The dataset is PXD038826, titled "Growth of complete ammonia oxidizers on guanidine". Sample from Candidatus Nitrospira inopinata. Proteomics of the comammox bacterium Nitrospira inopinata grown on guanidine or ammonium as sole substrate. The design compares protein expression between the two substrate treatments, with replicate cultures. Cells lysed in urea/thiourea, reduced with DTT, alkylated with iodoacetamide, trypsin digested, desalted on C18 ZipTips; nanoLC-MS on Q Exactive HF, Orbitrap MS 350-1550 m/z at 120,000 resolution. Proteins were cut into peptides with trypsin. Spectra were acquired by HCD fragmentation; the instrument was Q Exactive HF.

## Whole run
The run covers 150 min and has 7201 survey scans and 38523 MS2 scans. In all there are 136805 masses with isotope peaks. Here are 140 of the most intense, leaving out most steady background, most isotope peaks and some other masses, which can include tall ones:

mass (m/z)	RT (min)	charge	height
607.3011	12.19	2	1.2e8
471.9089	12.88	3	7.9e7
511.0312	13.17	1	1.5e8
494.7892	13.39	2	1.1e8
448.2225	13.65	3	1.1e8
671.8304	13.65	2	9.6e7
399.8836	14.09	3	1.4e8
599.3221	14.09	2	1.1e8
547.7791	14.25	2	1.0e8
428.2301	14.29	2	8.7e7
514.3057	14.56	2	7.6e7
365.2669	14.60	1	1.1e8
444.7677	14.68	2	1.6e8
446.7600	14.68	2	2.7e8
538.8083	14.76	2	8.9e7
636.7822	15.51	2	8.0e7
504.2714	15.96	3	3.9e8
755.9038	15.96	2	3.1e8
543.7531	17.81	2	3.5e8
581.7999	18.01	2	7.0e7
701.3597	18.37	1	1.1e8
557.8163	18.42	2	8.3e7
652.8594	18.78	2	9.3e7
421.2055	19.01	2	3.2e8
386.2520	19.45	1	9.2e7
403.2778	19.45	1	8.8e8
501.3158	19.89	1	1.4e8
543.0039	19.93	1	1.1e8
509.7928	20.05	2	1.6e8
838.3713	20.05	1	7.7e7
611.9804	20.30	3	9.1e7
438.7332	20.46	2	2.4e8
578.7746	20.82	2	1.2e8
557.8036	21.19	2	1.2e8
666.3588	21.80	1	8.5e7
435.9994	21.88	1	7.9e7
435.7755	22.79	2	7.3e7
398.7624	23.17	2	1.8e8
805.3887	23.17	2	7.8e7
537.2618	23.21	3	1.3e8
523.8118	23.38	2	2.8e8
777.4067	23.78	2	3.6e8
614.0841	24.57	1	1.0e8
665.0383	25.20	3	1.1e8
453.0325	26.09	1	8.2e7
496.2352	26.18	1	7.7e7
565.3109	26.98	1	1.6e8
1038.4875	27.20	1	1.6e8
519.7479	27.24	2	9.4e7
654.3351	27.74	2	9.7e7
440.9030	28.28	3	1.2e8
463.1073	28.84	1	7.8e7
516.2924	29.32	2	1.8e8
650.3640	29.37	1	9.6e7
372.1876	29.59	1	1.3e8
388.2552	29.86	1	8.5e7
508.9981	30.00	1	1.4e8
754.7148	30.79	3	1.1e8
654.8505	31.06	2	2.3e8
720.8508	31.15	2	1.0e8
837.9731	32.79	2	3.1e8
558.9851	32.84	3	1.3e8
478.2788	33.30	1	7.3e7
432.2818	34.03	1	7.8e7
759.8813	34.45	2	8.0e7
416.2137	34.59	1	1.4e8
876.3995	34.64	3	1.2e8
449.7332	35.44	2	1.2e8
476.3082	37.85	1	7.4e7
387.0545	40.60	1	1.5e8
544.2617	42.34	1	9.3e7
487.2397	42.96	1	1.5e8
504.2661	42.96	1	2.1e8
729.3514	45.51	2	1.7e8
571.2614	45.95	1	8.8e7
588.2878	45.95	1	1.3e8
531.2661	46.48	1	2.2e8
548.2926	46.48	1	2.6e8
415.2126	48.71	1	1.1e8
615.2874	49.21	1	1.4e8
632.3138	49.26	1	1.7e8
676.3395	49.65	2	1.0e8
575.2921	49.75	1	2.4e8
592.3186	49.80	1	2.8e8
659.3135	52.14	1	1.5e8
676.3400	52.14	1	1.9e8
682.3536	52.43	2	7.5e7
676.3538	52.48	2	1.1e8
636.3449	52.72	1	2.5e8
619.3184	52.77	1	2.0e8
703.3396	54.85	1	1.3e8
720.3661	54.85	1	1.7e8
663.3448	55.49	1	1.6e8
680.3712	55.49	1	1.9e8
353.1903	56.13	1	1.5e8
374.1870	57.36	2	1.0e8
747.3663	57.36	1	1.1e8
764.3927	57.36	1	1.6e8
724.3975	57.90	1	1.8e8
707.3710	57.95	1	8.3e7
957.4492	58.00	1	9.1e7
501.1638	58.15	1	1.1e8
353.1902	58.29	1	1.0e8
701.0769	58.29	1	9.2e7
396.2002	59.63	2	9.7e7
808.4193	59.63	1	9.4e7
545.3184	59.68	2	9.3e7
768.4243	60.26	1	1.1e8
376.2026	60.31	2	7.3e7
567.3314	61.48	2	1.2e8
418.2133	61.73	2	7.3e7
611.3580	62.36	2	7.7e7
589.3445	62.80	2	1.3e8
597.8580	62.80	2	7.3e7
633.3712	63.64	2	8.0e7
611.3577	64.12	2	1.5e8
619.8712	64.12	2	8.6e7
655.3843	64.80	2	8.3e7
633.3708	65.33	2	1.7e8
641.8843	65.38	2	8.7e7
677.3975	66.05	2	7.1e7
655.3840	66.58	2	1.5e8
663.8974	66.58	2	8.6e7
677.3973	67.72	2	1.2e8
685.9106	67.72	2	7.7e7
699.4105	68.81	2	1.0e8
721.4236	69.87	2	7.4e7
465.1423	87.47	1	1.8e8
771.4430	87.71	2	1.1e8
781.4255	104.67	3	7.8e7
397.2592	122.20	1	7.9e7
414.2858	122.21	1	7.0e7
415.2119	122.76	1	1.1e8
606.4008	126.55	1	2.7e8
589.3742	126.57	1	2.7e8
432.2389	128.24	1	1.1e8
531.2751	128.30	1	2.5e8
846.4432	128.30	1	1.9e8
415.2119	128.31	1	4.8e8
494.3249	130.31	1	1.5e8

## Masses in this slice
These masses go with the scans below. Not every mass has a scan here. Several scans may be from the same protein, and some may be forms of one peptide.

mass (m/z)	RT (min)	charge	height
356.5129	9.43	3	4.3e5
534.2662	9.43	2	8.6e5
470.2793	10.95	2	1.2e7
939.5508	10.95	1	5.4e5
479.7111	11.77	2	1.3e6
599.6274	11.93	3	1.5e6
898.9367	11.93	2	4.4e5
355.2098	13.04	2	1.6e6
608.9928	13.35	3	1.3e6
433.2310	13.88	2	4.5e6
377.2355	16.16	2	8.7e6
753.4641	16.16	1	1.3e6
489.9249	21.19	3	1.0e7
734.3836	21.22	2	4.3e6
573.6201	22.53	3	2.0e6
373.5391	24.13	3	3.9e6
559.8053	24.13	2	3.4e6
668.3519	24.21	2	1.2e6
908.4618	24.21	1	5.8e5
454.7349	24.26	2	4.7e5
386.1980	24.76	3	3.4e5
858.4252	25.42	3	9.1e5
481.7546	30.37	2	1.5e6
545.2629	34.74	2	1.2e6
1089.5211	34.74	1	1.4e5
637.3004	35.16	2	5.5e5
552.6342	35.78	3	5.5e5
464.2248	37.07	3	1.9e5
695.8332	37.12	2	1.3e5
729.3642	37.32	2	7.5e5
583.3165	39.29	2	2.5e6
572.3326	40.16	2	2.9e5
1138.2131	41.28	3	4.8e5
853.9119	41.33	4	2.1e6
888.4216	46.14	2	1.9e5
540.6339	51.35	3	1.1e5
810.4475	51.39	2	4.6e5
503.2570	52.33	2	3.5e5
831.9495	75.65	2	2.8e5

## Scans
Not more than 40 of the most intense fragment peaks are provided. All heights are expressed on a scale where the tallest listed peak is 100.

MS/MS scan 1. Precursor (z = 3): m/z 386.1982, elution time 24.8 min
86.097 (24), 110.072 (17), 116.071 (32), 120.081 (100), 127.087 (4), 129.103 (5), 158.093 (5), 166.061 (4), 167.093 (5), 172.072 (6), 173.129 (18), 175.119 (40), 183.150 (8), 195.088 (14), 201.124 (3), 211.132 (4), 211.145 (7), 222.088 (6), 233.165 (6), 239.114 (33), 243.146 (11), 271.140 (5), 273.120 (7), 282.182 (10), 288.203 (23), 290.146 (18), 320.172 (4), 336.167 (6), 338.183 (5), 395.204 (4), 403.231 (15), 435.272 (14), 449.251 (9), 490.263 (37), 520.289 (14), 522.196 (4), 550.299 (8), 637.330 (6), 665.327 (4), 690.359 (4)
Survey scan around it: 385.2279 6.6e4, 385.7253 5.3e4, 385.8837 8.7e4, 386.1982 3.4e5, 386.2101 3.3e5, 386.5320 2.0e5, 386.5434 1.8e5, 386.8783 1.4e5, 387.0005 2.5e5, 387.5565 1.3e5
Best match: SIHGPDDFIR, 99%
Source protein: dTDP-glucose 4,6-dehydratase (rmlB, A0A0S4L0D3, Candidatus Nitrospira)
Ion assignments: 86.097 Imm-L/I; 110.072 Imm-H; 120.081 Imm-F; 158.093 y1-NH3; 167.093 int HG-CO; 173.129 a2; 175.119 y1; 195.088 int HG; 201.124 b2; 288.203 y2; 320.172 b3-H2O; 338.183 b3; 395.204 b4; 435.272 y3; 550.299 y4; 665.327 y5

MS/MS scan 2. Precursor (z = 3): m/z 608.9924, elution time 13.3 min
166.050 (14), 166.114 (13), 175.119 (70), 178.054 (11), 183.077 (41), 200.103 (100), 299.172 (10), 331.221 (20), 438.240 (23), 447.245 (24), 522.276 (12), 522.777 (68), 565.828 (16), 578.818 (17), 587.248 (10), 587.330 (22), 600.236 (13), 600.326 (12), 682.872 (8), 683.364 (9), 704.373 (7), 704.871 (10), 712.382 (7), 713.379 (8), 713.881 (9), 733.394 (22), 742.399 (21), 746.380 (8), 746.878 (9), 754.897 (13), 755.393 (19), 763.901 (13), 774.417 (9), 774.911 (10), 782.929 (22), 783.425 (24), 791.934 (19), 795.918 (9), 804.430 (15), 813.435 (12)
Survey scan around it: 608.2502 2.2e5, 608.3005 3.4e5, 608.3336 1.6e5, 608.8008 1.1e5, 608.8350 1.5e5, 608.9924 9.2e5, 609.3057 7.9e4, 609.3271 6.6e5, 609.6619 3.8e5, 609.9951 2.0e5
Best match: AQVTFVK[Carbamyl]DRPGHDRR, 35% / something else, 65%
Source protein: dTDP-glucose 4,6-dehydratase (rmlB, A0A0S4L0D3, Candidatus Nitrospira), if the peptide is right
Ion assignments: 166.114 y2 2+; 175.119 y1; 183.077 b2-NH3; 200.103 b2; 299.172 b3; 331.221 y2; 438.240 y7-H2O 2+; 447.245 y7 2+; 704.373 y11-H2O 2+; 704.871 y11-NH3 2+; 713.379 y11 2+; 713.881 y11 2+ 13C; 754.897 y12-H2O 2+; 755.393 y12-NH3 2+; 763.901 y12 2+; 804.430 y13-H2O 2+; 813.435 y13 2+

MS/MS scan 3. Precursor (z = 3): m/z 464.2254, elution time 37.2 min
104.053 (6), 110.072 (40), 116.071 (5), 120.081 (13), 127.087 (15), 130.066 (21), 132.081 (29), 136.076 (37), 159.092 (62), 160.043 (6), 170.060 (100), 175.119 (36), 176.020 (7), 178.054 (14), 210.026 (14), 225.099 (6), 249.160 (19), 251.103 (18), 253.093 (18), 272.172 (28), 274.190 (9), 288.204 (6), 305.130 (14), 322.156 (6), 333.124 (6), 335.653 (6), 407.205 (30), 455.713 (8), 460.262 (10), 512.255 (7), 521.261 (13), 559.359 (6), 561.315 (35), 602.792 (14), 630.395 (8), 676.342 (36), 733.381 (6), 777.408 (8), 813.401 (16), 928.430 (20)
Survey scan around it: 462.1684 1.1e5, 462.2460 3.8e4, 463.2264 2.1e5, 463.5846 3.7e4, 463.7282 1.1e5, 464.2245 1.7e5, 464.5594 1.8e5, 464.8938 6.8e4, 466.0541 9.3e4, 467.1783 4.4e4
Best match: WYLDHDTWVR, 99%
Source protein: dTDP-glucose 4,6-dehydratase (rmlB, A0A0S4L0D3, Candidatus Nitrospira)
Ion assignments: 110.072 Imm-H; 136.076 Imm-Y; 159.092 Imm-W; 175.119 y1; 225.099 int DH-CO; 253.093 int DH; 274.190 y2; 322.156 a2; 407.205 y6 2+; 455.713 y7-H2O 2+; 512.255 y8-H2O 2+; 521.261 y8 2+; 561.315 y4; 602.792 y9 2+; 676.342 y5; 813.401 y6; 928.430 y7

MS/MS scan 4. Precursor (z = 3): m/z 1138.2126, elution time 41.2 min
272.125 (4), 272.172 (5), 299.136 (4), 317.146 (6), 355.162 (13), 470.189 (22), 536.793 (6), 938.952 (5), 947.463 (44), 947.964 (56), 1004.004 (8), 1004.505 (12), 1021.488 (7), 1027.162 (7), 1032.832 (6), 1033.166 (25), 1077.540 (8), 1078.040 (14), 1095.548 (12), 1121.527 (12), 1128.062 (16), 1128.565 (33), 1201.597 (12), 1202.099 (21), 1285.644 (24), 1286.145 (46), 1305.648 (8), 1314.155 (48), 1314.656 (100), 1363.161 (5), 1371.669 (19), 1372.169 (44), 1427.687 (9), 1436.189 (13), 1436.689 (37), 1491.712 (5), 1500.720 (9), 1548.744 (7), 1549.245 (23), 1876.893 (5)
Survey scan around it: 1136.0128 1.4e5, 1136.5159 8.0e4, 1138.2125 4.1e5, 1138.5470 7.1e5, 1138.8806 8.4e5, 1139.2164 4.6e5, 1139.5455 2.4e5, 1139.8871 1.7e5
Best match: ATGSPQEDGPAFTFIPNMTGTGYPQNHPARPR, 90%
Source protein: Serine protease (NITINOP_1488, A0A0S4KRT8, Candidatus Nitrospira)
Ion assignments: 272.172 y2; 299.136 b4-H2O; 317.146 b4; 355.162 int PQE; 470.189 int PQED; 536.793 y9 2+; 938.952 y17-NH3 2+; 947.463 y17 2+; 947.964 y17 2+ 13C; 1004.004 y18 2+; 1004.505 y18 2+ 13C; 1077.540 y19 2+; 1078.040 y19 2+ 13C; 1128.062 y20 2+; 1128.565 y20 2+ 13C; 1201.597 y21 2+; 1202.099 y21 2+ 13C; 1285.644 y23 2+; 1286.145 y23 2+ 13C; 1305.648 y24-NH3 2+; 1314.155 y24 2+; 1314.656 y24 2+ 13C; 1363.161 y25-NH3 2+; 1371.669 y25 2+; 1372.169 y25 2+ 13C; 1427.687 y26-NH3 2+; 1436.189 y26 2+; 1436.689 y26 2+ 13C; 1491.712 y27-NH3 2+; 1548.744 y28 2+; 1549.245 y28 2+ 13C; 1876.893 y17-NH3

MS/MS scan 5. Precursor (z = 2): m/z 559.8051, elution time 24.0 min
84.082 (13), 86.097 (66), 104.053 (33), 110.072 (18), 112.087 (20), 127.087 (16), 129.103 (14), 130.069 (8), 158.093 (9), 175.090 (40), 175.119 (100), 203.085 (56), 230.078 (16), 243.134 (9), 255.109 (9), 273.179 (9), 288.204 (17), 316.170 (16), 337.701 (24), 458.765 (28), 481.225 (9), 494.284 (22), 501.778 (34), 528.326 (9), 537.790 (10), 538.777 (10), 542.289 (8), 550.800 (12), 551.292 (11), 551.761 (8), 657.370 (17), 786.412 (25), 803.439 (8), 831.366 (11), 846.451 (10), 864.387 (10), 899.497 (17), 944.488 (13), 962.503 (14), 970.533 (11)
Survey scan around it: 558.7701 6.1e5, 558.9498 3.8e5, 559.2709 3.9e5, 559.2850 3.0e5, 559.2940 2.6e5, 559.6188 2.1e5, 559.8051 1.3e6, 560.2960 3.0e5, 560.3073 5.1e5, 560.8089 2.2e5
Best match: MALEELTRR, 99%
Source protein: Putative Orotate phosphoribosyltransferase (Modular protein) (NITINOP_0950, A0A0S4KPK5, Candidatus Nitrospira)
Ion assignments: 86.097 Imm-L/I; 104.053 Imm-M; 112.087 Imm-R-NH3; 158.093 y1-NH3; 175.090 a2; 175.119 y1; 203.085 b2; 243.134 int LE; 273.179 y4 2+; 316.170 b3; 337.701 y5 2+; 458.765 y7 2+; 494.284 y8 2+; 528.326 y4-NH3; 550.800 precursor-H2O 2+; 551.292 precursor-NH3 2+; 657.370 y5-NH3; 786.412 y6-NH3; 803.439 y6; 899.497 y7-NH3; 944.488 b8; 970.533 y8-NH3

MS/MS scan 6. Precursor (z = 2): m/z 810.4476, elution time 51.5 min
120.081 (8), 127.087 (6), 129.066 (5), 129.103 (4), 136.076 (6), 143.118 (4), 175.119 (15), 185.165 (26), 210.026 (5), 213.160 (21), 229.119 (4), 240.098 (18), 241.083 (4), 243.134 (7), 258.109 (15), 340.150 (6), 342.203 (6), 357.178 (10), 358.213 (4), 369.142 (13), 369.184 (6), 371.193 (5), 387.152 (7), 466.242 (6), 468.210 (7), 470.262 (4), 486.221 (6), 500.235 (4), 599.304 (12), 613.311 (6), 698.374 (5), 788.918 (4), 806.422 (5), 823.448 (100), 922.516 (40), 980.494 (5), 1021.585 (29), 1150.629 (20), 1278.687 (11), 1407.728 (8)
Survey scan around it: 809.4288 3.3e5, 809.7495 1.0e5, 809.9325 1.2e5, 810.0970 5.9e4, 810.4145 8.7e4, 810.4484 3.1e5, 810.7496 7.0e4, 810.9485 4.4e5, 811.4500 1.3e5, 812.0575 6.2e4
Best match: VLEQEVVPLFYQR, 99%
Source protein: glycogen phosphorylase (glgP, A0A0S4KQH6, Candidatus Nitrospira)
Ion assignments: 120.081 Imm-F; 136.076 Imm-Y; 175.119 y1; 185.165 a2; 213.160 b2; 229.119 int EV; 240.098 int EQ-H2O; 243.134 int LE; 258.109 int EQ; 342.203 b3; 357.178 int QEV; 358.213 int PLF; 369.142 int EQE-H2O; 371.193 int LEQ; 387.152 int EQE; 466.242 y3; 470.262 b4; 486.221 int EQEV; 500.235 int LEQE; 599.304 b5; 613.311 y4; 698.374 b6; 806.422 y6-NH3; 823.448 y6; 922.516 y7; 1021.585 y8; 1150.629 y9; 1278.687 y10; 1407.728 y11

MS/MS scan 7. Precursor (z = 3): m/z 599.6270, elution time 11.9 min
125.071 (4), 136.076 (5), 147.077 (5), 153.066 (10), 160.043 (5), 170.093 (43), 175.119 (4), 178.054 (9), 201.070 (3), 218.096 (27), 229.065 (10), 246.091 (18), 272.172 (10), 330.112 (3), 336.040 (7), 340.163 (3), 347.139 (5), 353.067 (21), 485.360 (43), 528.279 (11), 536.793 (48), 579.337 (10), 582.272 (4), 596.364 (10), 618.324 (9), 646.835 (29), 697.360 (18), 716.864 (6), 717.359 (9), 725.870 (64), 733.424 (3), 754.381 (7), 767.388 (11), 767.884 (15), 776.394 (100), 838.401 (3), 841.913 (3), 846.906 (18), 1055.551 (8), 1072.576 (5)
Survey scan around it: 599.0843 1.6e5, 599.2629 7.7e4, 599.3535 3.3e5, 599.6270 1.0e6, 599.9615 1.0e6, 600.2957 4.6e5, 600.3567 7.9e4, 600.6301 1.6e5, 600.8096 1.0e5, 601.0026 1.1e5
Best match: NMTGTGYPQNHPARPR, 99%
Source protein: Serine protease (NITINOP_1488, A0A0S4KRT8, Candidatus Nitrospira)
Ion assignments: 136.076 Imm-Y; 175.119 y1; 218.096 a2; 229.065 b2-NH3; 246.091 b2; 272.172 y2; 330.112 b3-NH3; 340.163 int PQN; 347.139 b3; 528.279 y9-NH3 2+; 536.793 y9 2+; 579.337 y5-NH3; 596.364 y5; 618.324 y10 2+; 646.835 y11 2+; 697.360 y12 2+; 716.864 y13-H2O 2+; 717.359 y13-NH3 2+; 725.870 y13 2+; 733.424 y6; 767.388 y14-H2O 2+; 767.884 y14-NH3 2+; 776.394 y14 2+; 841.913 y15 2+; 1055.551 y9-NH3; 1072.576 y9

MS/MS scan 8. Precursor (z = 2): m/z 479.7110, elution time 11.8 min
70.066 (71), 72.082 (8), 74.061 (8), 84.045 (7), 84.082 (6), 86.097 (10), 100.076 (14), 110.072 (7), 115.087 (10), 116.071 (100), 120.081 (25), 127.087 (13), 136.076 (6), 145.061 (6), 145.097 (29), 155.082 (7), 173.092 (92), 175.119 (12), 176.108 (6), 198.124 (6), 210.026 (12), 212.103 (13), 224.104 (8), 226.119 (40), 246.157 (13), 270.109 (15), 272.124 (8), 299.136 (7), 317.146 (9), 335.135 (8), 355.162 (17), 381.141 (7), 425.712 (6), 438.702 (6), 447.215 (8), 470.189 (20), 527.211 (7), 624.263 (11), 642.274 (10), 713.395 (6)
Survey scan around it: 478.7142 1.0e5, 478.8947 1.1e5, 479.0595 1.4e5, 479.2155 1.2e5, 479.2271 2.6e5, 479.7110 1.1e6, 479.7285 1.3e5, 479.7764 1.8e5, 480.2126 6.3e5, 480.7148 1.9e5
Best match: ATGSPQEDGP, 65% / something else, 35%
Source protein: Serine protease (NITINOP_1488, A0A0S4KRT8, Candidatus Nitrospira), if the peptide is right
Ion assignments: 70.066 Imm-P; 74.061 Imm-T; 84.045 Imm-E-H2O; 116.071 y1; 145.061 int GS; 145.097 a2; 155.082 b2-H2O; 173.092 b2; 198.124 int PQ-CO; 212.103 b3-H2O; 226.119 int PQ; 270.109 y3-H2O; 299.136 b4-H2O; 317.146 b4; 355.162 int PQE; 470.189 int PQED; 527.211 y5-H2O; 624.263 y6-H2O; 642.274 y6

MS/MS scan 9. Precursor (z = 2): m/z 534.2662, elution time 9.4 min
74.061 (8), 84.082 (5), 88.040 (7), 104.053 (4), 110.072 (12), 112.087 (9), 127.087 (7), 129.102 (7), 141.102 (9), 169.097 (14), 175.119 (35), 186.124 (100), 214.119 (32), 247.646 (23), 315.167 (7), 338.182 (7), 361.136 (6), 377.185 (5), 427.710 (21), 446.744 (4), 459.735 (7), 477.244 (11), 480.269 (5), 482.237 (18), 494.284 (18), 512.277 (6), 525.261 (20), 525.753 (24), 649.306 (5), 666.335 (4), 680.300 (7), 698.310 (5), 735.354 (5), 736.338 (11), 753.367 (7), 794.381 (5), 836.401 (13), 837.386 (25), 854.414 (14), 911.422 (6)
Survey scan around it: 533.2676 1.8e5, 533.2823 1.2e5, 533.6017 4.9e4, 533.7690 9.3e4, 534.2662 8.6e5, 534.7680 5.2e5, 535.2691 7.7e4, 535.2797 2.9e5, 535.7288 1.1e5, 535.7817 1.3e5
Best match: NVTSGDYRR, 95%
Source protein: dTDP-glucose 4,6-dehydratase (rmlB, A0A0S4L0D3, Candidatus Nitrospira)
Ion assignments: 74.061 Imm-T; 88.040 Imm-D; 112.087 Imm-R-NH3; 175.119 y1; 186.124 a2; 214.119 b2; 315.167 b3; 361.136 int TSGD; 377.185 y6 2+; 427.710 y7 2+; 477.244 y8 2+; 494.284 y3; 525.261 precursor-H2O 2+; 525.753 precursor-NH3 2+; 649.306 y5-NH3; 666.335 y5; 735.354 y6-H2O; 736.338 y6-NH3; 753.367 y6; 836.401 y7-H2O; 837.386 y7-NH3; 854.414 y7

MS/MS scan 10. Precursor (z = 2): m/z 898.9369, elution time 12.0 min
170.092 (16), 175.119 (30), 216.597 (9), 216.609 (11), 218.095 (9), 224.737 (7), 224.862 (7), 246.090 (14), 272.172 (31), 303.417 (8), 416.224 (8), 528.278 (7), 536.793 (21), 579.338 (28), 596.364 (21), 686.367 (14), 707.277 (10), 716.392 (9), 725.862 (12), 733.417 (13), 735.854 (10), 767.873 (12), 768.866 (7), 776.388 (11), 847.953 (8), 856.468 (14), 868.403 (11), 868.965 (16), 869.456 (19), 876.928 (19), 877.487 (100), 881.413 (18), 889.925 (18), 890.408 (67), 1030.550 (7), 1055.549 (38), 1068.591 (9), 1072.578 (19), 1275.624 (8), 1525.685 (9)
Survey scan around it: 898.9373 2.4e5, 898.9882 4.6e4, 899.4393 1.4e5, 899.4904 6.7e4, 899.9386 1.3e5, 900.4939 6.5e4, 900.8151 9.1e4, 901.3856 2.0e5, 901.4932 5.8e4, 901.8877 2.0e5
The same neutral mass as scan 7, at another charge and at about the same time. Recurring here: scan 7's y1, y2, y5, y6, y9, y9 2+, y13 2+ and y14 2+.
Best match: NMTGTGYPQNHPARPR, 90%
Source protein: Serine protease (NITINOP_1488, A0A0S4KRT8, Candidatus Nitrospira)
Ion assignments: 175.119 y1; 218.095 a2; 246.090 b2; 272.172 y2; 528.278 y9-NH3 2+; 536.793 y9 2+; 579.338 y5-NH3; 596.364 y5; 707.277 b7-H2O; 716.392 y6-NH3; 725.862 y13 2+; 733.417 y6; 767.873 y14-NH3 2+; 776.388 y14 2+; 889.925 precursor-H2O 2+; 890.408 precursor-NH3 2+; 1055.549 y9-NH3; 1072.578 y9; 1275.624 y11-NH3; 1525.685 b14

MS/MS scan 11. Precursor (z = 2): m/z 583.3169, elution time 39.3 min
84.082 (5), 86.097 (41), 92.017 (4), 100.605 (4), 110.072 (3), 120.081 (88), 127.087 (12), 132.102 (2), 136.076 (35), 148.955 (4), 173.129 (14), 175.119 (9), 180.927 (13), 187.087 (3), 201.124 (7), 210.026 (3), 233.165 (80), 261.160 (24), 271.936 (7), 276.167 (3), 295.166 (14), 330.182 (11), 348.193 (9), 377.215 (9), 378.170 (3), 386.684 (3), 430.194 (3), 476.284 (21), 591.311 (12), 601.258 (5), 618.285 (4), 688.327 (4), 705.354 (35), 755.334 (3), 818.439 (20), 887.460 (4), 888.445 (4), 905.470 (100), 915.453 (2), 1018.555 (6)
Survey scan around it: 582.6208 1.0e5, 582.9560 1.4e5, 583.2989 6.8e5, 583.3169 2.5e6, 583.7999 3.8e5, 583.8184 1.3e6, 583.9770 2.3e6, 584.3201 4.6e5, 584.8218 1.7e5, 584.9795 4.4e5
Best match: FLSLNDVTTR, 99%
Source protein: Putative Orotate phosphoribosyltransferase (Modular protein) (NITINOP_0950, A0A0S4KPK5, Candidatus Nitrospira)
Ion assignments: 86.097 Imm-L/I; 120.081 Imm-F; 173.129 int LS-CO; 175.119 y1; 201.124 int LS; 233.165 a2; 261.160 b2; 276.167 y2; 330.182 b3-H2O; 348.193 b3; 377.215 y3; 430.194 int SLND; 476.284 y4; 591.311 y5; 688.327 y6-NH3; 705.354 y6; 818.439 y7; 887.460 y8-H2O; 888.445 y8-NH3; 905.470 y8; 1018.555 y9

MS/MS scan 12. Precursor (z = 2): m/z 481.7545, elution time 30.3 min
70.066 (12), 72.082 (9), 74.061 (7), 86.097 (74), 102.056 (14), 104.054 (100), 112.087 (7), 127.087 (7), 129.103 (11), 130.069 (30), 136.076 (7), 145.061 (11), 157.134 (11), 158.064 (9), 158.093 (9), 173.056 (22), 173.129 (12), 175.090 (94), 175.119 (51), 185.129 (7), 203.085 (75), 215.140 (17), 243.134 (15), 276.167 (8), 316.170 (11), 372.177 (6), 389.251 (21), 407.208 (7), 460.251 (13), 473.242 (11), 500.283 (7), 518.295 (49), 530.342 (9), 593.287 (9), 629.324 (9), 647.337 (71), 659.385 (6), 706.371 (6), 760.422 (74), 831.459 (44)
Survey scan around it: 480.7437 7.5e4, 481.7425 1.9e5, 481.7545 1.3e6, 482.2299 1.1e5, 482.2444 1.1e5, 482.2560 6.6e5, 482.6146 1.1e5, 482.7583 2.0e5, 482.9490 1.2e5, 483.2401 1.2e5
Against scan 5, this peptide measures about 156.10 Da lighter. Recurring here: that scan's b2, b3 and y1. Shifted by that mass: that scan's y6 to 647.337 (y5 here).
Best match: MALEELTR, 99%
Source protein: Putative Orotate phosphoribosyltransferase (Modular protein) (NITINOP_0950, A0A0S4KPK5, Candidatus Nitrospira)
Ion assignments: 74.061 Imm-T; 86.097 Imm-L/I; 102.056 Imm-E; 104.054 Imm-M; 112.087 Imm-R-NH3; 157.134 int AL-CO; 158.093 y1-NH3; 175.090 a2; 175.119 y1; 185.129 int AL; 203.085 b2; 215.140 int LT; 243.134 int LE; 276.167 y2; 316.170 b3; 372.177 int LEE; 389.251 y3; 473.242 precursor-NH3 2+; 500.283 y4-H2O; 518.295 y4; 629.324 y5-H2O; 647.337 y5; 760.422 y6; 831.459 y7

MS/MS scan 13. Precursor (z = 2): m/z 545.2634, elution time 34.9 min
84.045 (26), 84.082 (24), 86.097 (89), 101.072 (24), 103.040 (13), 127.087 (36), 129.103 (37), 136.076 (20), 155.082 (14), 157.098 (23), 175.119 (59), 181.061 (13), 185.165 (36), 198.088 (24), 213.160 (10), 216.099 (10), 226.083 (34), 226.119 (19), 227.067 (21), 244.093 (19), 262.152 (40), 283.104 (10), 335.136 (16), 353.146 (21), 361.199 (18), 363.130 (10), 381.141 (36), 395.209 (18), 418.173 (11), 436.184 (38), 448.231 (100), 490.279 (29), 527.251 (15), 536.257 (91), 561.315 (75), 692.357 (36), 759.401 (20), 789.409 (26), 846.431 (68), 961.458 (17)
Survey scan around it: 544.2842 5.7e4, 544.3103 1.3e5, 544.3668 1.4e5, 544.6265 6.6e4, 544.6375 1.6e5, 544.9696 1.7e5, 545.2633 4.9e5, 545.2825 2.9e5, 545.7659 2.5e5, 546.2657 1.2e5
Best match: QDGPMLSWR, 99%
Source protein: Putative Orotate phosphoribosyltransferase (Modular protein) (NITINOP_0950, A0A0S4KPK5, Candidatus Nitrospira)
Ion assignments: 84.045 Imm-Q-NH3; 86.097 Imm-L/I; 101.072 a1; 127.087 int GP-CO; 155.082 int GP; 175.119 y1; 216.099 a2; 226.083 b2-H2O; 227.067 b2-NH3; 244.093 b2; 283.104 b3-H2O; 361.199 y2; 381.141 b4-NH3; 395.209 y6 2+; 448.231 y3; 536.257 precursor-H2O 2+; 561.315 y4; 692.357 y5; 789.409 y6; 846.431 y7; 961.458 y8

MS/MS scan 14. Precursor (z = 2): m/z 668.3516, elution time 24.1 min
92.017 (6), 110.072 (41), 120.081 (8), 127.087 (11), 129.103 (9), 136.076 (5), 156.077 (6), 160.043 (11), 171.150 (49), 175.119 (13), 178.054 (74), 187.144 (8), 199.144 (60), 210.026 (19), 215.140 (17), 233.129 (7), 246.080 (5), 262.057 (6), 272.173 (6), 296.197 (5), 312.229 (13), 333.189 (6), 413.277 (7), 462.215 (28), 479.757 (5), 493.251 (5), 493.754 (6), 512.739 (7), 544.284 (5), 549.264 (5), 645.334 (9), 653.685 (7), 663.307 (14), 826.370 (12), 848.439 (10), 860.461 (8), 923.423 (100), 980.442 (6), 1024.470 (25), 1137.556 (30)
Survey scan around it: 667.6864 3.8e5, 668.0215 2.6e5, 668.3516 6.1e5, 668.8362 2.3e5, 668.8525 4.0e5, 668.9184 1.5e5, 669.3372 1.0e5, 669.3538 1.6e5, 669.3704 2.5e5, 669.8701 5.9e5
Best match: VVLTPYNSETGR, 99%
Source protein: Putative Orotate phosphoribosyltransferase (Modular protein) (NITINOP_0950, A0A0S4KPK5, Candidatus Nitrospira)
Ion assignments: 136.076 Imm-Y; 171.150 a2; 175.119 y1; 187.144 int LT-CO; 199.144 b2; 215.140 int LT; 312.229 b3; 333.189 y3; 413.277 b4; 462.215 y8 2+; 512.739 y9 2+; 549.264 y5; 663.307 y6; 826.370 y7; 923.423 y8; 1024.470 y9; 1137.556 y10

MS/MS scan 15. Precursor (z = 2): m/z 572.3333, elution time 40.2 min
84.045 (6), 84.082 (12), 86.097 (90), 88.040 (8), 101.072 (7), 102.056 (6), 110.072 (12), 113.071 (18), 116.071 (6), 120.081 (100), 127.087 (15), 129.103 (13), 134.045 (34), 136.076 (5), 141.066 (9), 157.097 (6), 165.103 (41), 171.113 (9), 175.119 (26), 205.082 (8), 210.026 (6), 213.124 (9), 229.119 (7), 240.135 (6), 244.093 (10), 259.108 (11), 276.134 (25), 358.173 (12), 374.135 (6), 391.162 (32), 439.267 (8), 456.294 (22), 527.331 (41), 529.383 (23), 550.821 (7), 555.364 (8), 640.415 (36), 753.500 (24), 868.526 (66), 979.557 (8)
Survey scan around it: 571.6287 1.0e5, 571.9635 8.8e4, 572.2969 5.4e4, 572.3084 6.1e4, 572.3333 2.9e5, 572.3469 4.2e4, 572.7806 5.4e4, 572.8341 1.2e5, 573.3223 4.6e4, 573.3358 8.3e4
Best match: FQDLIAPIAR, 99%
Source protein: Putative Orotate phosphoribosyltransferase (Modular protein) (NITINOP_0950, A0A0S4KPK5, Candidatus Nitrospira)
Ion assignments: 84.045 Imm-Q-NH3; 86.097 Imm-L/I; 88.040 Imm-D; 101.072 Imm-Q; 120.081 Imm-F; 175.119 y1; 229.119 int DL; 244.093 int QD; 259.108 b2-NH3; 276.134 b2; 374.135 b3-NH3; 391.162 b3; 439.267 y4-NH3; 456.294 y4; 527.331 y5; 640.415 y6; 753.500 y7; 868.526 y8; 979.557 y9-NH3

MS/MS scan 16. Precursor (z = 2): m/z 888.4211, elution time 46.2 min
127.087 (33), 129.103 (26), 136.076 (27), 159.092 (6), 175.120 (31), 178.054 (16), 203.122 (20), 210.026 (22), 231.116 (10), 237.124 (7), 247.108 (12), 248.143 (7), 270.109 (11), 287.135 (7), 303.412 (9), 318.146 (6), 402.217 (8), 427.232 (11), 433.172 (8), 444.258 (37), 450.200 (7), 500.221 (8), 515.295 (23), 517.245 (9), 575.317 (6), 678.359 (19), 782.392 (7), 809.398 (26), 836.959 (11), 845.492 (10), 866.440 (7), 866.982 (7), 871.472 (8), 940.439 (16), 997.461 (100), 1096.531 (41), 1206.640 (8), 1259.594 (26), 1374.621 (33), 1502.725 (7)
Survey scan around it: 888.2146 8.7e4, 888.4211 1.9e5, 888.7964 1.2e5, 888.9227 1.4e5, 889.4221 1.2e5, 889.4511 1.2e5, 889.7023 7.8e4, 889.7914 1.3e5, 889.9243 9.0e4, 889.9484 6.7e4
Best match: MVK[Carbamyl]DYVGMMYAPATR, 85% / something else, 15%
Source protein: glycogen phosphorylase (glgP, A0A0S4KQH6, Candidatus Nitrospira)
Ion assignments: 136.076 Imm-Y; 175.120 y1; 203.122 a2; 231.116 b2; 287.135 int K[Carbamyl]D; 402.217 b3; 427.232 y4-NH3; 444.258 y4; 450.200 int K[Carbamyl]DY; 500.221 b4-NH3; 515.295 y5; 517.245 b4; 678.359 y6; 809.398 y7; 940.439 y8; 997.461 y9; 1096.531 y10; 1259.594 y11; 1374.621 y12

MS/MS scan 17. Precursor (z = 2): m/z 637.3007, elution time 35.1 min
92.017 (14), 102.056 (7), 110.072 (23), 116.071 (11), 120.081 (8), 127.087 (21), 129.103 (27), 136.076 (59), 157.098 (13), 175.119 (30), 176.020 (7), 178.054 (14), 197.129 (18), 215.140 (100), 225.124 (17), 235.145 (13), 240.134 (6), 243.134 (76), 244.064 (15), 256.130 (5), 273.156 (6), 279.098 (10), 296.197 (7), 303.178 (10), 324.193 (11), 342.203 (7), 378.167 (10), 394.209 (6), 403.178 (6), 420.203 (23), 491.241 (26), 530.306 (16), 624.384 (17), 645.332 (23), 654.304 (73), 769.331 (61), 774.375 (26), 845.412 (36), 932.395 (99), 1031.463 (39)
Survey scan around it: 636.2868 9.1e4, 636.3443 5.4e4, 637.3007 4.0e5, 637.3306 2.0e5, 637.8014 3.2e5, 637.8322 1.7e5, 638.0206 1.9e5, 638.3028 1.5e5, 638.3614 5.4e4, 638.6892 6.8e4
Best match: ELVYDYAGGMR, 99%
Source protein: NADH-quinone oxidoreductase subunit F (nuoF, A0A0S4KT88, Candidatus Nitrospira)
Ion assignments: 102.056 a1; 136.076 Imm-Y; 175.119 y1; 215.140 a2; 225.124 b2-H2O; 243.134 b2; 279.098 int YD; 324.193 b3-H2O; 342.203 b3; 378.167 int VYD; 403.178 y4-NH3; 420.203 y4; 491.241 y5; 654.304 y6; 769.331 y7; 932.395 y8; 1031.463 y9

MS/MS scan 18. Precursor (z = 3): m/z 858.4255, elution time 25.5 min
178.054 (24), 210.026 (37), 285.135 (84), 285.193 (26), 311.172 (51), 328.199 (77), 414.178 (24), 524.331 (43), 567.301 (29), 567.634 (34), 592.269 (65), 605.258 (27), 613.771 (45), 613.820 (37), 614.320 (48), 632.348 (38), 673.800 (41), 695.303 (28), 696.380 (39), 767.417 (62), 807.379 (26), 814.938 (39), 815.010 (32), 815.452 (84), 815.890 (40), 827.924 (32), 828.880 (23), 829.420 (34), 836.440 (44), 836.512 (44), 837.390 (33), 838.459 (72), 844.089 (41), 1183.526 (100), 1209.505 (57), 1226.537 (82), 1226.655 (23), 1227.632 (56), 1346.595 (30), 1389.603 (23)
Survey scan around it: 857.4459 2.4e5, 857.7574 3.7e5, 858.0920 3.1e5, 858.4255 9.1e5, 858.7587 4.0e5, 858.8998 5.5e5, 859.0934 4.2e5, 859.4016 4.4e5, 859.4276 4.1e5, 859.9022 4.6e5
Best match: unknown

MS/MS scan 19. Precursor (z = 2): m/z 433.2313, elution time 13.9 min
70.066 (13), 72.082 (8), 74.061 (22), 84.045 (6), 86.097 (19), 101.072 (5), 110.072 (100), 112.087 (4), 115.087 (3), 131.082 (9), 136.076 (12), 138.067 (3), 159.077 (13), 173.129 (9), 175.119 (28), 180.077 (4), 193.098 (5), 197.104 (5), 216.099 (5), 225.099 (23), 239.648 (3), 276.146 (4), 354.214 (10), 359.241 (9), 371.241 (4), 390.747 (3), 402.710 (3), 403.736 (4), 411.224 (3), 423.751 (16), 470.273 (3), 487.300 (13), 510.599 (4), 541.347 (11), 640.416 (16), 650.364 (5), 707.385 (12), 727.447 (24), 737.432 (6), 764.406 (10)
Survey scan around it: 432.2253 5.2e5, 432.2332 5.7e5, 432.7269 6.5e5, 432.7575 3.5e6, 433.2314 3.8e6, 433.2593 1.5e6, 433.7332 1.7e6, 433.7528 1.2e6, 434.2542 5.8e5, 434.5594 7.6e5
Best match: TGGYQALR, 99%
Source protein: NADH-quinone oxidoreductase subunit F (nuoF, A0A0S4KT88, Candidatus Nitrospira)
Ion assignments: 74.061 a1; 84.045 Imm-Q-NH3; 86.097 Imm-L/I; 101.072 Imm-Q; 112.087 Imm-R-NH3; 131.082 a2; 136.076 Imm-Y; 159.077 b2; 175.119 y1; 216.099 b3; 359.241 y3; 470.273 y4-NH3; 487.300 y4; 650.364 y5; 707.385 y6; 764.406 y7
Likely also present: HSVGLPVR [z=2] - 225.099 b2; 371.241 y3; 541.347 y5; 640.416 y6; 727.447 y7

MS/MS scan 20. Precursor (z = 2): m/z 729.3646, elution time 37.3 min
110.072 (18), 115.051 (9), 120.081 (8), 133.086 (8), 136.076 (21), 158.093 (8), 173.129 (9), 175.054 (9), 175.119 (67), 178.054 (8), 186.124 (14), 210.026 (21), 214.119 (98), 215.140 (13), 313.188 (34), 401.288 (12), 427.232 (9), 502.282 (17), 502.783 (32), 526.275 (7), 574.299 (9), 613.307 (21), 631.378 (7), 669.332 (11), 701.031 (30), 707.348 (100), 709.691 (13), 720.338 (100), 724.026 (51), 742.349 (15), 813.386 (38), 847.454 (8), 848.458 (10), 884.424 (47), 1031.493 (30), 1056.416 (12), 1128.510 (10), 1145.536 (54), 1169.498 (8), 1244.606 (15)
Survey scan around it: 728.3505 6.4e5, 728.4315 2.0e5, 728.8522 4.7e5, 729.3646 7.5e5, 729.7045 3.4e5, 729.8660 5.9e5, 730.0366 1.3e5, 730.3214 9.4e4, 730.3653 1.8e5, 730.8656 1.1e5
Best match: [Carbamyl]-AVVNFAAESHVDR, 85% / something else, 15%
Source protein: dTDP-glucose 4,6-dehydratase (rmlB, A0A0S4L0D3, Candidatus Nitrospira)
Ion assignments: 110.072 Imm-H; 115.051 b1; 120.081 Imm-F; 158.093 y1-NH3; 175.119 y1; 186.124 a2; 214.119 b2; 313.188 b3; 427.232 b4; 526.275 y4; 574.299 b5; 613.307 y5; 742.349 y6; 813.386 y7; 884.424 y8; 1031.493 y9; 1128.510 y10-NH3; 1145.536 y10; 1244.606 y11

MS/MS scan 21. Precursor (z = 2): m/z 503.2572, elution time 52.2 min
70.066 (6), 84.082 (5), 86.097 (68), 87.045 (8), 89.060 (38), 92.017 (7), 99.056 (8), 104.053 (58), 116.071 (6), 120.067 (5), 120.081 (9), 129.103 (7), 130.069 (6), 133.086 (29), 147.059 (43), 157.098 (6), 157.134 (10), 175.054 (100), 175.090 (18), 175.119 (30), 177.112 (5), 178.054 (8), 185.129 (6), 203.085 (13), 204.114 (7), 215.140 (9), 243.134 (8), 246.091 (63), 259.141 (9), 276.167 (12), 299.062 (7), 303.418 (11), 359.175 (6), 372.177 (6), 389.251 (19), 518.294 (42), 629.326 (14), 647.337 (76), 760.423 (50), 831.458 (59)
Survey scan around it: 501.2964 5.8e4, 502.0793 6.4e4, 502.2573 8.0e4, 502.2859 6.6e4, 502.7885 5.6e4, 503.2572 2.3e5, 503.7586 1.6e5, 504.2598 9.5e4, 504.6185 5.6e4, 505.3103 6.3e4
Relative to scan 12, this peptide measures about 43.01 Da heavier. The peaks in common include scan 12's y1, y2, y3, y4, y5, y6 and y7. Shifted by that mass: scan 12's b2 to 246.091, b3 to 359.175.
Best match: [Carbamyl]-MALEELTR, 90%
Source protein: Putative Orotate phosphoribosyltransferase (Modular protein) (NITINOP_0950, A0A0S4KPK5, Candidatus Nitrospira)
Ion assignments: 86.097 Imm-L/I; 104.053 Imm-M; 147.059 a1; 157.134 int AL-CO; 175.054 b1; 175.119 y1; 185.129 int AL; 215.140 int LT; 243.134 int LE; 246.091 b2; 259.141 y2-NH3; 276.167 y2; 359.175 b3; 372.177 int LEE; 389.251 y3; 518.294 y4; 629.326 y5-H2O; 647.337 y5; 760.423 y6; 831.458 y7

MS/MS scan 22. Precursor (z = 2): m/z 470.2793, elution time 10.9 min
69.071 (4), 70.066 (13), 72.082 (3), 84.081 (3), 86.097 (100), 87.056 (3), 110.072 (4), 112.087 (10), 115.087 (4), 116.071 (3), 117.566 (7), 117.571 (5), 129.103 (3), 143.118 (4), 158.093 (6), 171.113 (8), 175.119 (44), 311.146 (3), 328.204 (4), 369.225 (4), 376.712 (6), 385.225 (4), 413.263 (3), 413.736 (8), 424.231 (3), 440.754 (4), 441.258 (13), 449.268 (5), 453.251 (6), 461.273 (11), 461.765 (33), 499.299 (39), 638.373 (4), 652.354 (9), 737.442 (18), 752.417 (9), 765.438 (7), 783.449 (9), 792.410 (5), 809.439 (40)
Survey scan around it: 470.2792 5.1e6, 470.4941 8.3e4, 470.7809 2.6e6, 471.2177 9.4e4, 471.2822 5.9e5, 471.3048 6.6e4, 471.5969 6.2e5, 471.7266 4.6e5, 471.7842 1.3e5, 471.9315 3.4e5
Best match: IGNRPNLR, 99%
Source protein: Serine protease (NITINOP_1488, A0A0S4KRT8, Candidatus Nitrospira)
Ion assignments: 70.066 Imm-P; 86.097 Imm-L/I; 87.056 Imm-N; 112.087 Imm-R-NH3; 143.118 a2; 158.093 y1-NH3; 171.113 b2; 175.119 y1; 328.204 y5 2+; 376.712 y6-NH3 2+; 385.225 y6 2+; 413.263 a4; 413.736 y7 2+; 424.231 b4-NH3; 441.258 b4; 461.273 precursor-H2O 2+; 461.765 precursor-NH3 2+; 499.299 y4; 638.373 y5-NH3; 652.354 b6; 737.442 a7; 752.417 y6-NH3; 765.438 b7; 809.439 y7-NH3

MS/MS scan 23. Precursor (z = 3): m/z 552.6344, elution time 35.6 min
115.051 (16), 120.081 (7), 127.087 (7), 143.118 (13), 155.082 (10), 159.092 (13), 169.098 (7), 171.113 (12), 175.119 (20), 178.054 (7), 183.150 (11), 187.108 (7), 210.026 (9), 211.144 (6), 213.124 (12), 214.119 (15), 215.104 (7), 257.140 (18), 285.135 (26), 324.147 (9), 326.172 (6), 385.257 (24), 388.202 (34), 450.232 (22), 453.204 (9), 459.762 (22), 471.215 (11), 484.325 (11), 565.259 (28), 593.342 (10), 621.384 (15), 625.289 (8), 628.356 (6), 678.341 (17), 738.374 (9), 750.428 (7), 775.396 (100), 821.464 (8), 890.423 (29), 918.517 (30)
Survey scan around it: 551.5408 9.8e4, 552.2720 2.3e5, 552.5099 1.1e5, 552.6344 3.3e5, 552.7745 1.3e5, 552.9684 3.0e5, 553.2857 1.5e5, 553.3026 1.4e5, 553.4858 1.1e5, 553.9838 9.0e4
Best match: HFWPGLPAEHVPIR, 99%
Source protein: glycogen phosphorylase (glgP, A0A0S4KQH6, Candidatus Nitrospira)
Ion assignments: 120.081 Imm-F; 159.092 Imm-W; 175.119 y1; 257.140 a2; 285.135 b2; 385.257 y3; 453.204 b3-H2O; 459.762 y8 2+; 471.215 b3; 484.325 y4; 593.342 y11 2+; 621.384 y5; 625.289 b5; 738.374 b6; 750.428 y6; 821.464 y7; 918.517 y8

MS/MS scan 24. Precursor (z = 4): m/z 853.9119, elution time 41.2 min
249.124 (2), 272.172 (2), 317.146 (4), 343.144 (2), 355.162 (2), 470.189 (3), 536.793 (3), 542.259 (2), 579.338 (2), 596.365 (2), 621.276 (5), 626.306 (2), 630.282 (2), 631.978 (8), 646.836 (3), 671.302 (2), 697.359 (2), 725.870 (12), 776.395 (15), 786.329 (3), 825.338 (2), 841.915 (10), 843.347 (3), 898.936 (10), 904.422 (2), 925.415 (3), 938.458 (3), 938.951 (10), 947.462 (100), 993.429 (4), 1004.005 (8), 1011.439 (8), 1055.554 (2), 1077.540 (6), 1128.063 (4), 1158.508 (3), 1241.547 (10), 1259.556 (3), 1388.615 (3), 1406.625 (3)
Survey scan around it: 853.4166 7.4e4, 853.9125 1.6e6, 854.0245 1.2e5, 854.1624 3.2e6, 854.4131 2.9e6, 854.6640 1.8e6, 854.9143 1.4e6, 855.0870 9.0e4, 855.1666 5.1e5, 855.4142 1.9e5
Same neutral mass as scan 4, at another charge and at about the same time. The peaks in common include scan 4's b4, y2, y9 2+, y17 2+, y18 2+, y19 2+ and y20 2+.
Best match: ATGSPQEDGPAFTFIPNMTGTGYPQNHPARPR, 99%
Source protein: Serine protease (NITINOP_1488, A0A0S4KRT8, Candidatus Nitrospira)
Ion assignments: 249.124 int FT; 272.172 y2; 317.146 b4; 343.144 int PNM; 355.162 int PQE; 470.189 int PQED; 536.793 y9 2+; 542.259 b6; 579.338 y5-NH3; 596.365 y5; 631.978 y17 3+; 646.836 y11 2+; 671.302 b7; 697.359 y12 2+; 725.870 y13 2+; 776.395 y14 2+; 786.329 b8; 825.338 b9-H2O; 841.915 y15 2+; 843.347 b9; 898.936 y16 2+; 938.458 y17-H2O 2+; 938.951 y17-NH3 2+; 947.462 y17 2+; 993.429 b11-H2O; 1004.005 y18 2+; 1011.439 b11; 1055.554 y9-NH3; 1077.540 y19 2+; 1128.063 y20 2+; 1158.508 b12; 1241.547 b13-H2O; 1259.556 b13; 1388.615 b14-H2O; 1406.625 b14

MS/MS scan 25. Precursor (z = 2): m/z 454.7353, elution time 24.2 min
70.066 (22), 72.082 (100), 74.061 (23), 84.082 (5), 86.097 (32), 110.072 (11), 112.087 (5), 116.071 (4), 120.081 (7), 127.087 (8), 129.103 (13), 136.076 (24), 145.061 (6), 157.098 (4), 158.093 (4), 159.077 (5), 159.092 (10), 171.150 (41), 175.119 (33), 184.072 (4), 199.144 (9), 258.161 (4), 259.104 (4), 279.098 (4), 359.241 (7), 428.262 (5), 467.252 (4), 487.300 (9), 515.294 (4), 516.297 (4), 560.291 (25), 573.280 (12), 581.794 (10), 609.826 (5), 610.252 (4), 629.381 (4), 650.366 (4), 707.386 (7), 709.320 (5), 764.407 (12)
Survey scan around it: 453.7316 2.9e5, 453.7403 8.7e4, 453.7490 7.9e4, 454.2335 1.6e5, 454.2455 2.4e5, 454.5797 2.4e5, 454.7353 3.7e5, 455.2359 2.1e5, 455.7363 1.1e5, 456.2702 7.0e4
Relative to scan 19, this peptide measures about 43.01 Da heavier. Recurring here: that scan's y1, y3, y4, y5, y6 and y7. Moved by the same mass: scan 19's b3 to 259.104.
Best match: [Carbamyl]-TGGYQALR, 85% / something else, 15%
Source protein: NADH-quinone oxidoreductase subunit F (nuoF, A0A0S4KT88, Candidatus Nitrospira)
Ion assignments: 74.061 Imm-T; 86.097 Imm-L/I; 112.087 Imm-R-NH3; 136.076 Imm-Y; 145.061 b1; 158.093 y1-NH3; 175.119 y1; 184.072 b2-H2O; 259.104 b3; 359.241 y3; 487.300 y4; 650.366 y5; 707.386 y6; 764.407 y7

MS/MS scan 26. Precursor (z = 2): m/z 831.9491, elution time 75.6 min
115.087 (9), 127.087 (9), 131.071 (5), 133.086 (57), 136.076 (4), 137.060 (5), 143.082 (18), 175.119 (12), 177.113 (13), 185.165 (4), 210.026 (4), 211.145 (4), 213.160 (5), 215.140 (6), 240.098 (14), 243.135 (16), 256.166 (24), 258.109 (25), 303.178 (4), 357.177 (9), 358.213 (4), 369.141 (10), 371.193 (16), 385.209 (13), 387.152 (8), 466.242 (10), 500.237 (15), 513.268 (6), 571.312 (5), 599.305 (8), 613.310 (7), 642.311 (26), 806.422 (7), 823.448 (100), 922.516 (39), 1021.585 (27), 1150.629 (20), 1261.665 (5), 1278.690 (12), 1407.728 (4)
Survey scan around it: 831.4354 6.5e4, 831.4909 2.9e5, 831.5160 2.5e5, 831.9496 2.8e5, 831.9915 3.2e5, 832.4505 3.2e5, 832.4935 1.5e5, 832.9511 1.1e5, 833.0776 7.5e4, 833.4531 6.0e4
Compared with scan 6, this peptide measures about 43.00 Da heavier. Recurring here: scan 6's y3, y4, y6, y7, y8, y9, y10 and y11. Shifted by that mass: scan 6's b2 to 256.166, b3 to 385.209, b4 to 513.268, b5 to 642.311.
Best match: [Carbamyl]-VLEQEVVPLFYQR, 90%
Source protein: glycogen phosphorylase (glgP, A0A0S4KQH6, Candidatus Nitrospira)
Ion assignments: 115.087 a1; 136.076 Imm-Y; 143.082 b1; 175.119 y1; 211.145 int PL; 215.140 int LE-CO; 240.098 int EQ-H2O; 243.135 int LE; 256.166 b2; 258.109 int EQ; 303.178 y2; 357.177 int QEV; 358.213 int PLF; 369.141 int EQE-H2O; 371.193 int LEQ; 385.209 b3; 387.152 int EQE; 466.242 y3; 500.237 int LEQE; 513.268 b4; 613.310 y4; 642.311 b5; 806.422 y6-NH3; 823.448 y6; 922.516 y7; 1021.585 y8; 1150.629 y9; 1261.665 y10-NH3; 1278.690 y10; 1407.728 y11

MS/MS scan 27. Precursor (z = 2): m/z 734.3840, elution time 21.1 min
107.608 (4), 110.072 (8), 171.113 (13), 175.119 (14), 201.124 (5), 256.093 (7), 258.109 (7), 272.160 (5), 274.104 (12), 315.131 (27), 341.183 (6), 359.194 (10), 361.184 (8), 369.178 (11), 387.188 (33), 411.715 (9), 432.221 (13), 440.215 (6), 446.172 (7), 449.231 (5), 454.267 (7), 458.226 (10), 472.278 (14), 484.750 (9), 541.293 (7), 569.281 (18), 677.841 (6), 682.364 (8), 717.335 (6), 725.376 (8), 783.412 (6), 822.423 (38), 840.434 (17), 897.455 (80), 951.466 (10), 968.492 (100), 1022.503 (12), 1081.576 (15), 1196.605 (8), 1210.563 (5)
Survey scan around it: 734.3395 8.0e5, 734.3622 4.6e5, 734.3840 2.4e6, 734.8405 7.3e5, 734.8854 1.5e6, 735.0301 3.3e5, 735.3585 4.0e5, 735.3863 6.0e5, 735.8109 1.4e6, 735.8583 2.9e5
Best match: IGTDIAGGTIHAGER, 99%
Source protein: Putative Orotate phosphoribosyltransferase (Modular protein) (NITINOP_0950, A0A0S4KPK5, Candidatus Nitrospira)
Ion assignments: 110.072 Imm-H; 171.113 b2; 175.119 y1; 256.093 int GTD-H2O; 258.109 int AGE; 272.160 b3; 274.104 int GTD; 359.194 a4; 361.184 y3; 369.178 b4-H2O; 387.188 b4; 411.715 y8-H2O 2+; 432.221 y4; 449.231 y9 2+; 484.750 y10 2+; 541.293 y11 2+; 569.281 y5; 677.841 y14 2+; 682.364 y6; 725.376 precursor-H2O 2+; 783.412 y7; 822.423 y8-H2O; 840.434 y8; 897.455 y9; 951.466 y10-NH3; 968.492 y10; 1081.576 y11; 1196.605 y12

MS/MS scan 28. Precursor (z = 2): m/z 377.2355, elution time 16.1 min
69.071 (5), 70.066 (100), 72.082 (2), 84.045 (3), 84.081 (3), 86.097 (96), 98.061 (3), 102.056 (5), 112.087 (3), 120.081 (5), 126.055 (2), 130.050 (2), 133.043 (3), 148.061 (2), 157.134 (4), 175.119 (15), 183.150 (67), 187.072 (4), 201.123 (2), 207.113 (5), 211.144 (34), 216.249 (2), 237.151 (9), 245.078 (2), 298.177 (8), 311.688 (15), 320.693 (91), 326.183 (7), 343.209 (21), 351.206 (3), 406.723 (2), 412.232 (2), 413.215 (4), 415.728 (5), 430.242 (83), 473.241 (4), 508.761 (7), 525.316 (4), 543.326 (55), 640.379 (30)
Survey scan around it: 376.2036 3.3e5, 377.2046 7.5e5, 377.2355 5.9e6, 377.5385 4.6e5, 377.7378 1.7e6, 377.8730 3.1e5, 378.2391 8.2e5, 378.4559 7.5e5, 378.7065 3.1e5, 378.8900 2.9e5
Best match: IPLSPAR, 99%
Source protein: Serine protease (NITINOP_1488, A0A0S4KRT8, Candidatus Nitrospira)
Ion assignments: 70.066 Imm-P; 86.097 Imm-L/I; 112.087 Imm-R-NH3; 175.119 y1; 183.150 a2; 201.123 int LS; 207.113 y4-NH3 2+; 211.144 b2; 298.177 int PLS; 311.688 y6-H2O 2+; 320.693 y6 2+; 326.183 y3-NH3; 343.209 y3; 412.232 y4-H2O; 413.215 y4-NH3; 430.242 y4; 525.316 y5-H2O; 543.326 y5; 640.379 y6

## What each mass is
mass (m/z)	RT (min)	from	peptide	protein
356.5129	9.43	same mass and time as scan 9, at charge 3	NVTSGDYRR	rmlB
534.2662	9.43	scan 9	NVTSGDYRR	rmlB
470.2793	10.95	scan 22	IGNRPNLR	Serine protease (A0A0S4KRT8)
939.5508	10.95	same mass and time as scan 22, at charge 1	IGNRPNLR	Serine protease (A0A0S4KRT8)
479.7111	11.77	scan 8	ATGSPQEDGP (uncertain)	Serine protease (A0A0S4KRT8), if the peptide is right
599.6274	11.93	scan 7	NMTGTGYPQNHPARPR	Serine protease (A0A0S4KRT8)
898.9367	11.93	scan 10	NMTGTGYPQNHPARPR	Serine protease (A0A0S4KRT8)
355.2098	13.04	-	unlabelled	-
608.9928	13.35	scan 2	AQVTFVK[Carbamyl]DRPGHDRR (only a guess)	rmlB, if the peptide is right
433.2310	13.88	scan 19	TGGYQALR	nuoF
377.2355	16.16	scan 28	IPLSPAR	Serine protease (A0A0S4KRT8)
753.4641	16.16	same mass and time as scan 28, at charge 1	IPLSPAR	Serine protease (A0A0S4KRT8)
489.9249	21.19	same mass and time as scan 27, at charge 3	IGTDIAGGTIHAGER	Putative Orotate phosphoribosyltransferase (Modular protein) (A0A0S4KPK5)
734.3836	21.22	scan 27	IGTDIAGGTIHAGER	Putative Orotate phosphoribosyltransferase (Modular protein) (A0A0S4KPK5)
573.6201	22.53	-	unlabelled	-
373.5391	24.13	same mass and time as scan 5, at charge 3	MALEELTRR	Putative Orotate phosphoribosyltransferase (Modular protein) (A0A0S4KPK5)
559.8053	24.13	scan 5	MALEELTRR	Putative Orotate phosphoribosyltransferase (Modular protein) (A0A0S4KPK5)
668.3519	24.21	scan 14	VVLTPYNSETGR	Putative Orotate phosphoribosyltransferase (Modular protein) (A0A0S4KPK5)
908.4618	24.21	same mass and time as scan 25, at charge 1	[Carbamyl]-TGGYQALR	nuoF
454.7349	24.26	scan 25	[Carbamyl]-TGGYQALR	nuoF
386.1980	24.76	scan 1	SIHGPDDFIR	rmlB
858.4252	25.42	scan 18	unlabelled	-
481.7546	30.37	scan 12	MALEELTR	Putative Orotate phosphoribosyltransferase (Modular protein) (A0A0S4KPK5)
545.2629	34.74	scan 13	QDGPMLSWR	Putative Orotate phosphoribosyltransferase (Modular protein) (A0A0S4KPK5)
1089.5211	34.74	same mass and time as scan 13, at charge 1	QDGPMLSWR	Putative Orotate phosphoribosyltransferase (Modular protein) (A0A0S4KPK5)
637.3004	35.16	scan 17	ELVYDYAGGMR	nuoF
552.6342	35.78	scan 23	HFWPGLPAEHVPIR	glgP
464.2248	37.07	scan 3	WYLDHDTWVR	rmlB
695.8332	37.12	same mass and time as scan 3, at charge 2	WYLDHDTWVR	rmlB
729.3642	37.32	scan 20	[Carbamyl]-AVVNFAAESHVDR	rmlB
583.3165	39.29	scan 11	FLSLNDVTTR	Putative Orotate phosphoribosyltransferase (Modular protein) (A0A0S4KPK5)
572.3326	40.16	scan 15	FQDLIAPIAR	Putative Orotate phosphoribosyltransferase (Modular protein) (A0A0S4KPK5)
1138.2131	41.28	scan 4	ATGSPQEDGPAFTFIPNMTGTGYPQNHPARPR	Serine protease (A0A0S4KRT8)
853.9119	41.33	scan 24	ATGSPQEDGPAFTFIPNMTGTGYPQNHPARPR	Serine protease (A0A0S4KRT8)
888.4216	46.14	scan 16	MVK[Carbamyl]DYVGMMYAPATR	glgP
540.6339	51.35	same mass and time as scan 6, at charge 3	VLEQEVVPLFYQR	glgP
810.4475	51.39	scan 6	VLEQEVVPLFYQR	glgP
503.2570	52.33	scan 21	[Carbamyl]-MALEELTR	Putative Orotate phosphoribosyltransferase (Modular protein) (A0A0S4KPK5)
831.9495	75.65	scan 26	[Carbamyl]-VLEQEVVPLFYQR	glgP

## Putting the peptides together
- Scans 1, 3, 9 and 20: 4 peptides of dTDP-glucose 4,6-dehydratase (rmlB, A0A0S4L0D3, Candidatus Nitrospira). These scans cover residues 107-129 and 358-376 of its 384 residues. Scan 2 may belong here too.
- Scans 4, 7, 10, 22, 24 and 28: 4 peptides of Serine protease (NITINOP_1488, A0A0S4KRT8, Candidatus Nitrospira). These scans cover residues 461-467, 474-505 and 509-516 of its 611 residues. Scan 8 may belong here too.
- Scans 5, 11, 12, 13, 14, 15, 21 and 27: 7 peptides of Putative Orotate phosphoribosyltransferase (Modular protein) (NITINOP_0950, A0A0S4KPK5, Candidatus Nitrospira). These scans cover residues 8-16, 83-92, 136-172 and 237-245 of its 250 residues.
- Scans 6, 16, 23 and 26: 3 peptides of glycogen phosphorylase (glgP, A0A0S4KQH6, Candidatus Nitrospira). These scans cover residues 392-405, 658-670 and 699-713 of its 719 residues.
- Scans 17, 19 and 25: 2 peptides of NADH-quinone oxidoreductase subunit F (nuoF, A0A0S4KT88, Candidatus Nitrospira). These scans cover residues 27-34 and 267-277 of its 435 residues.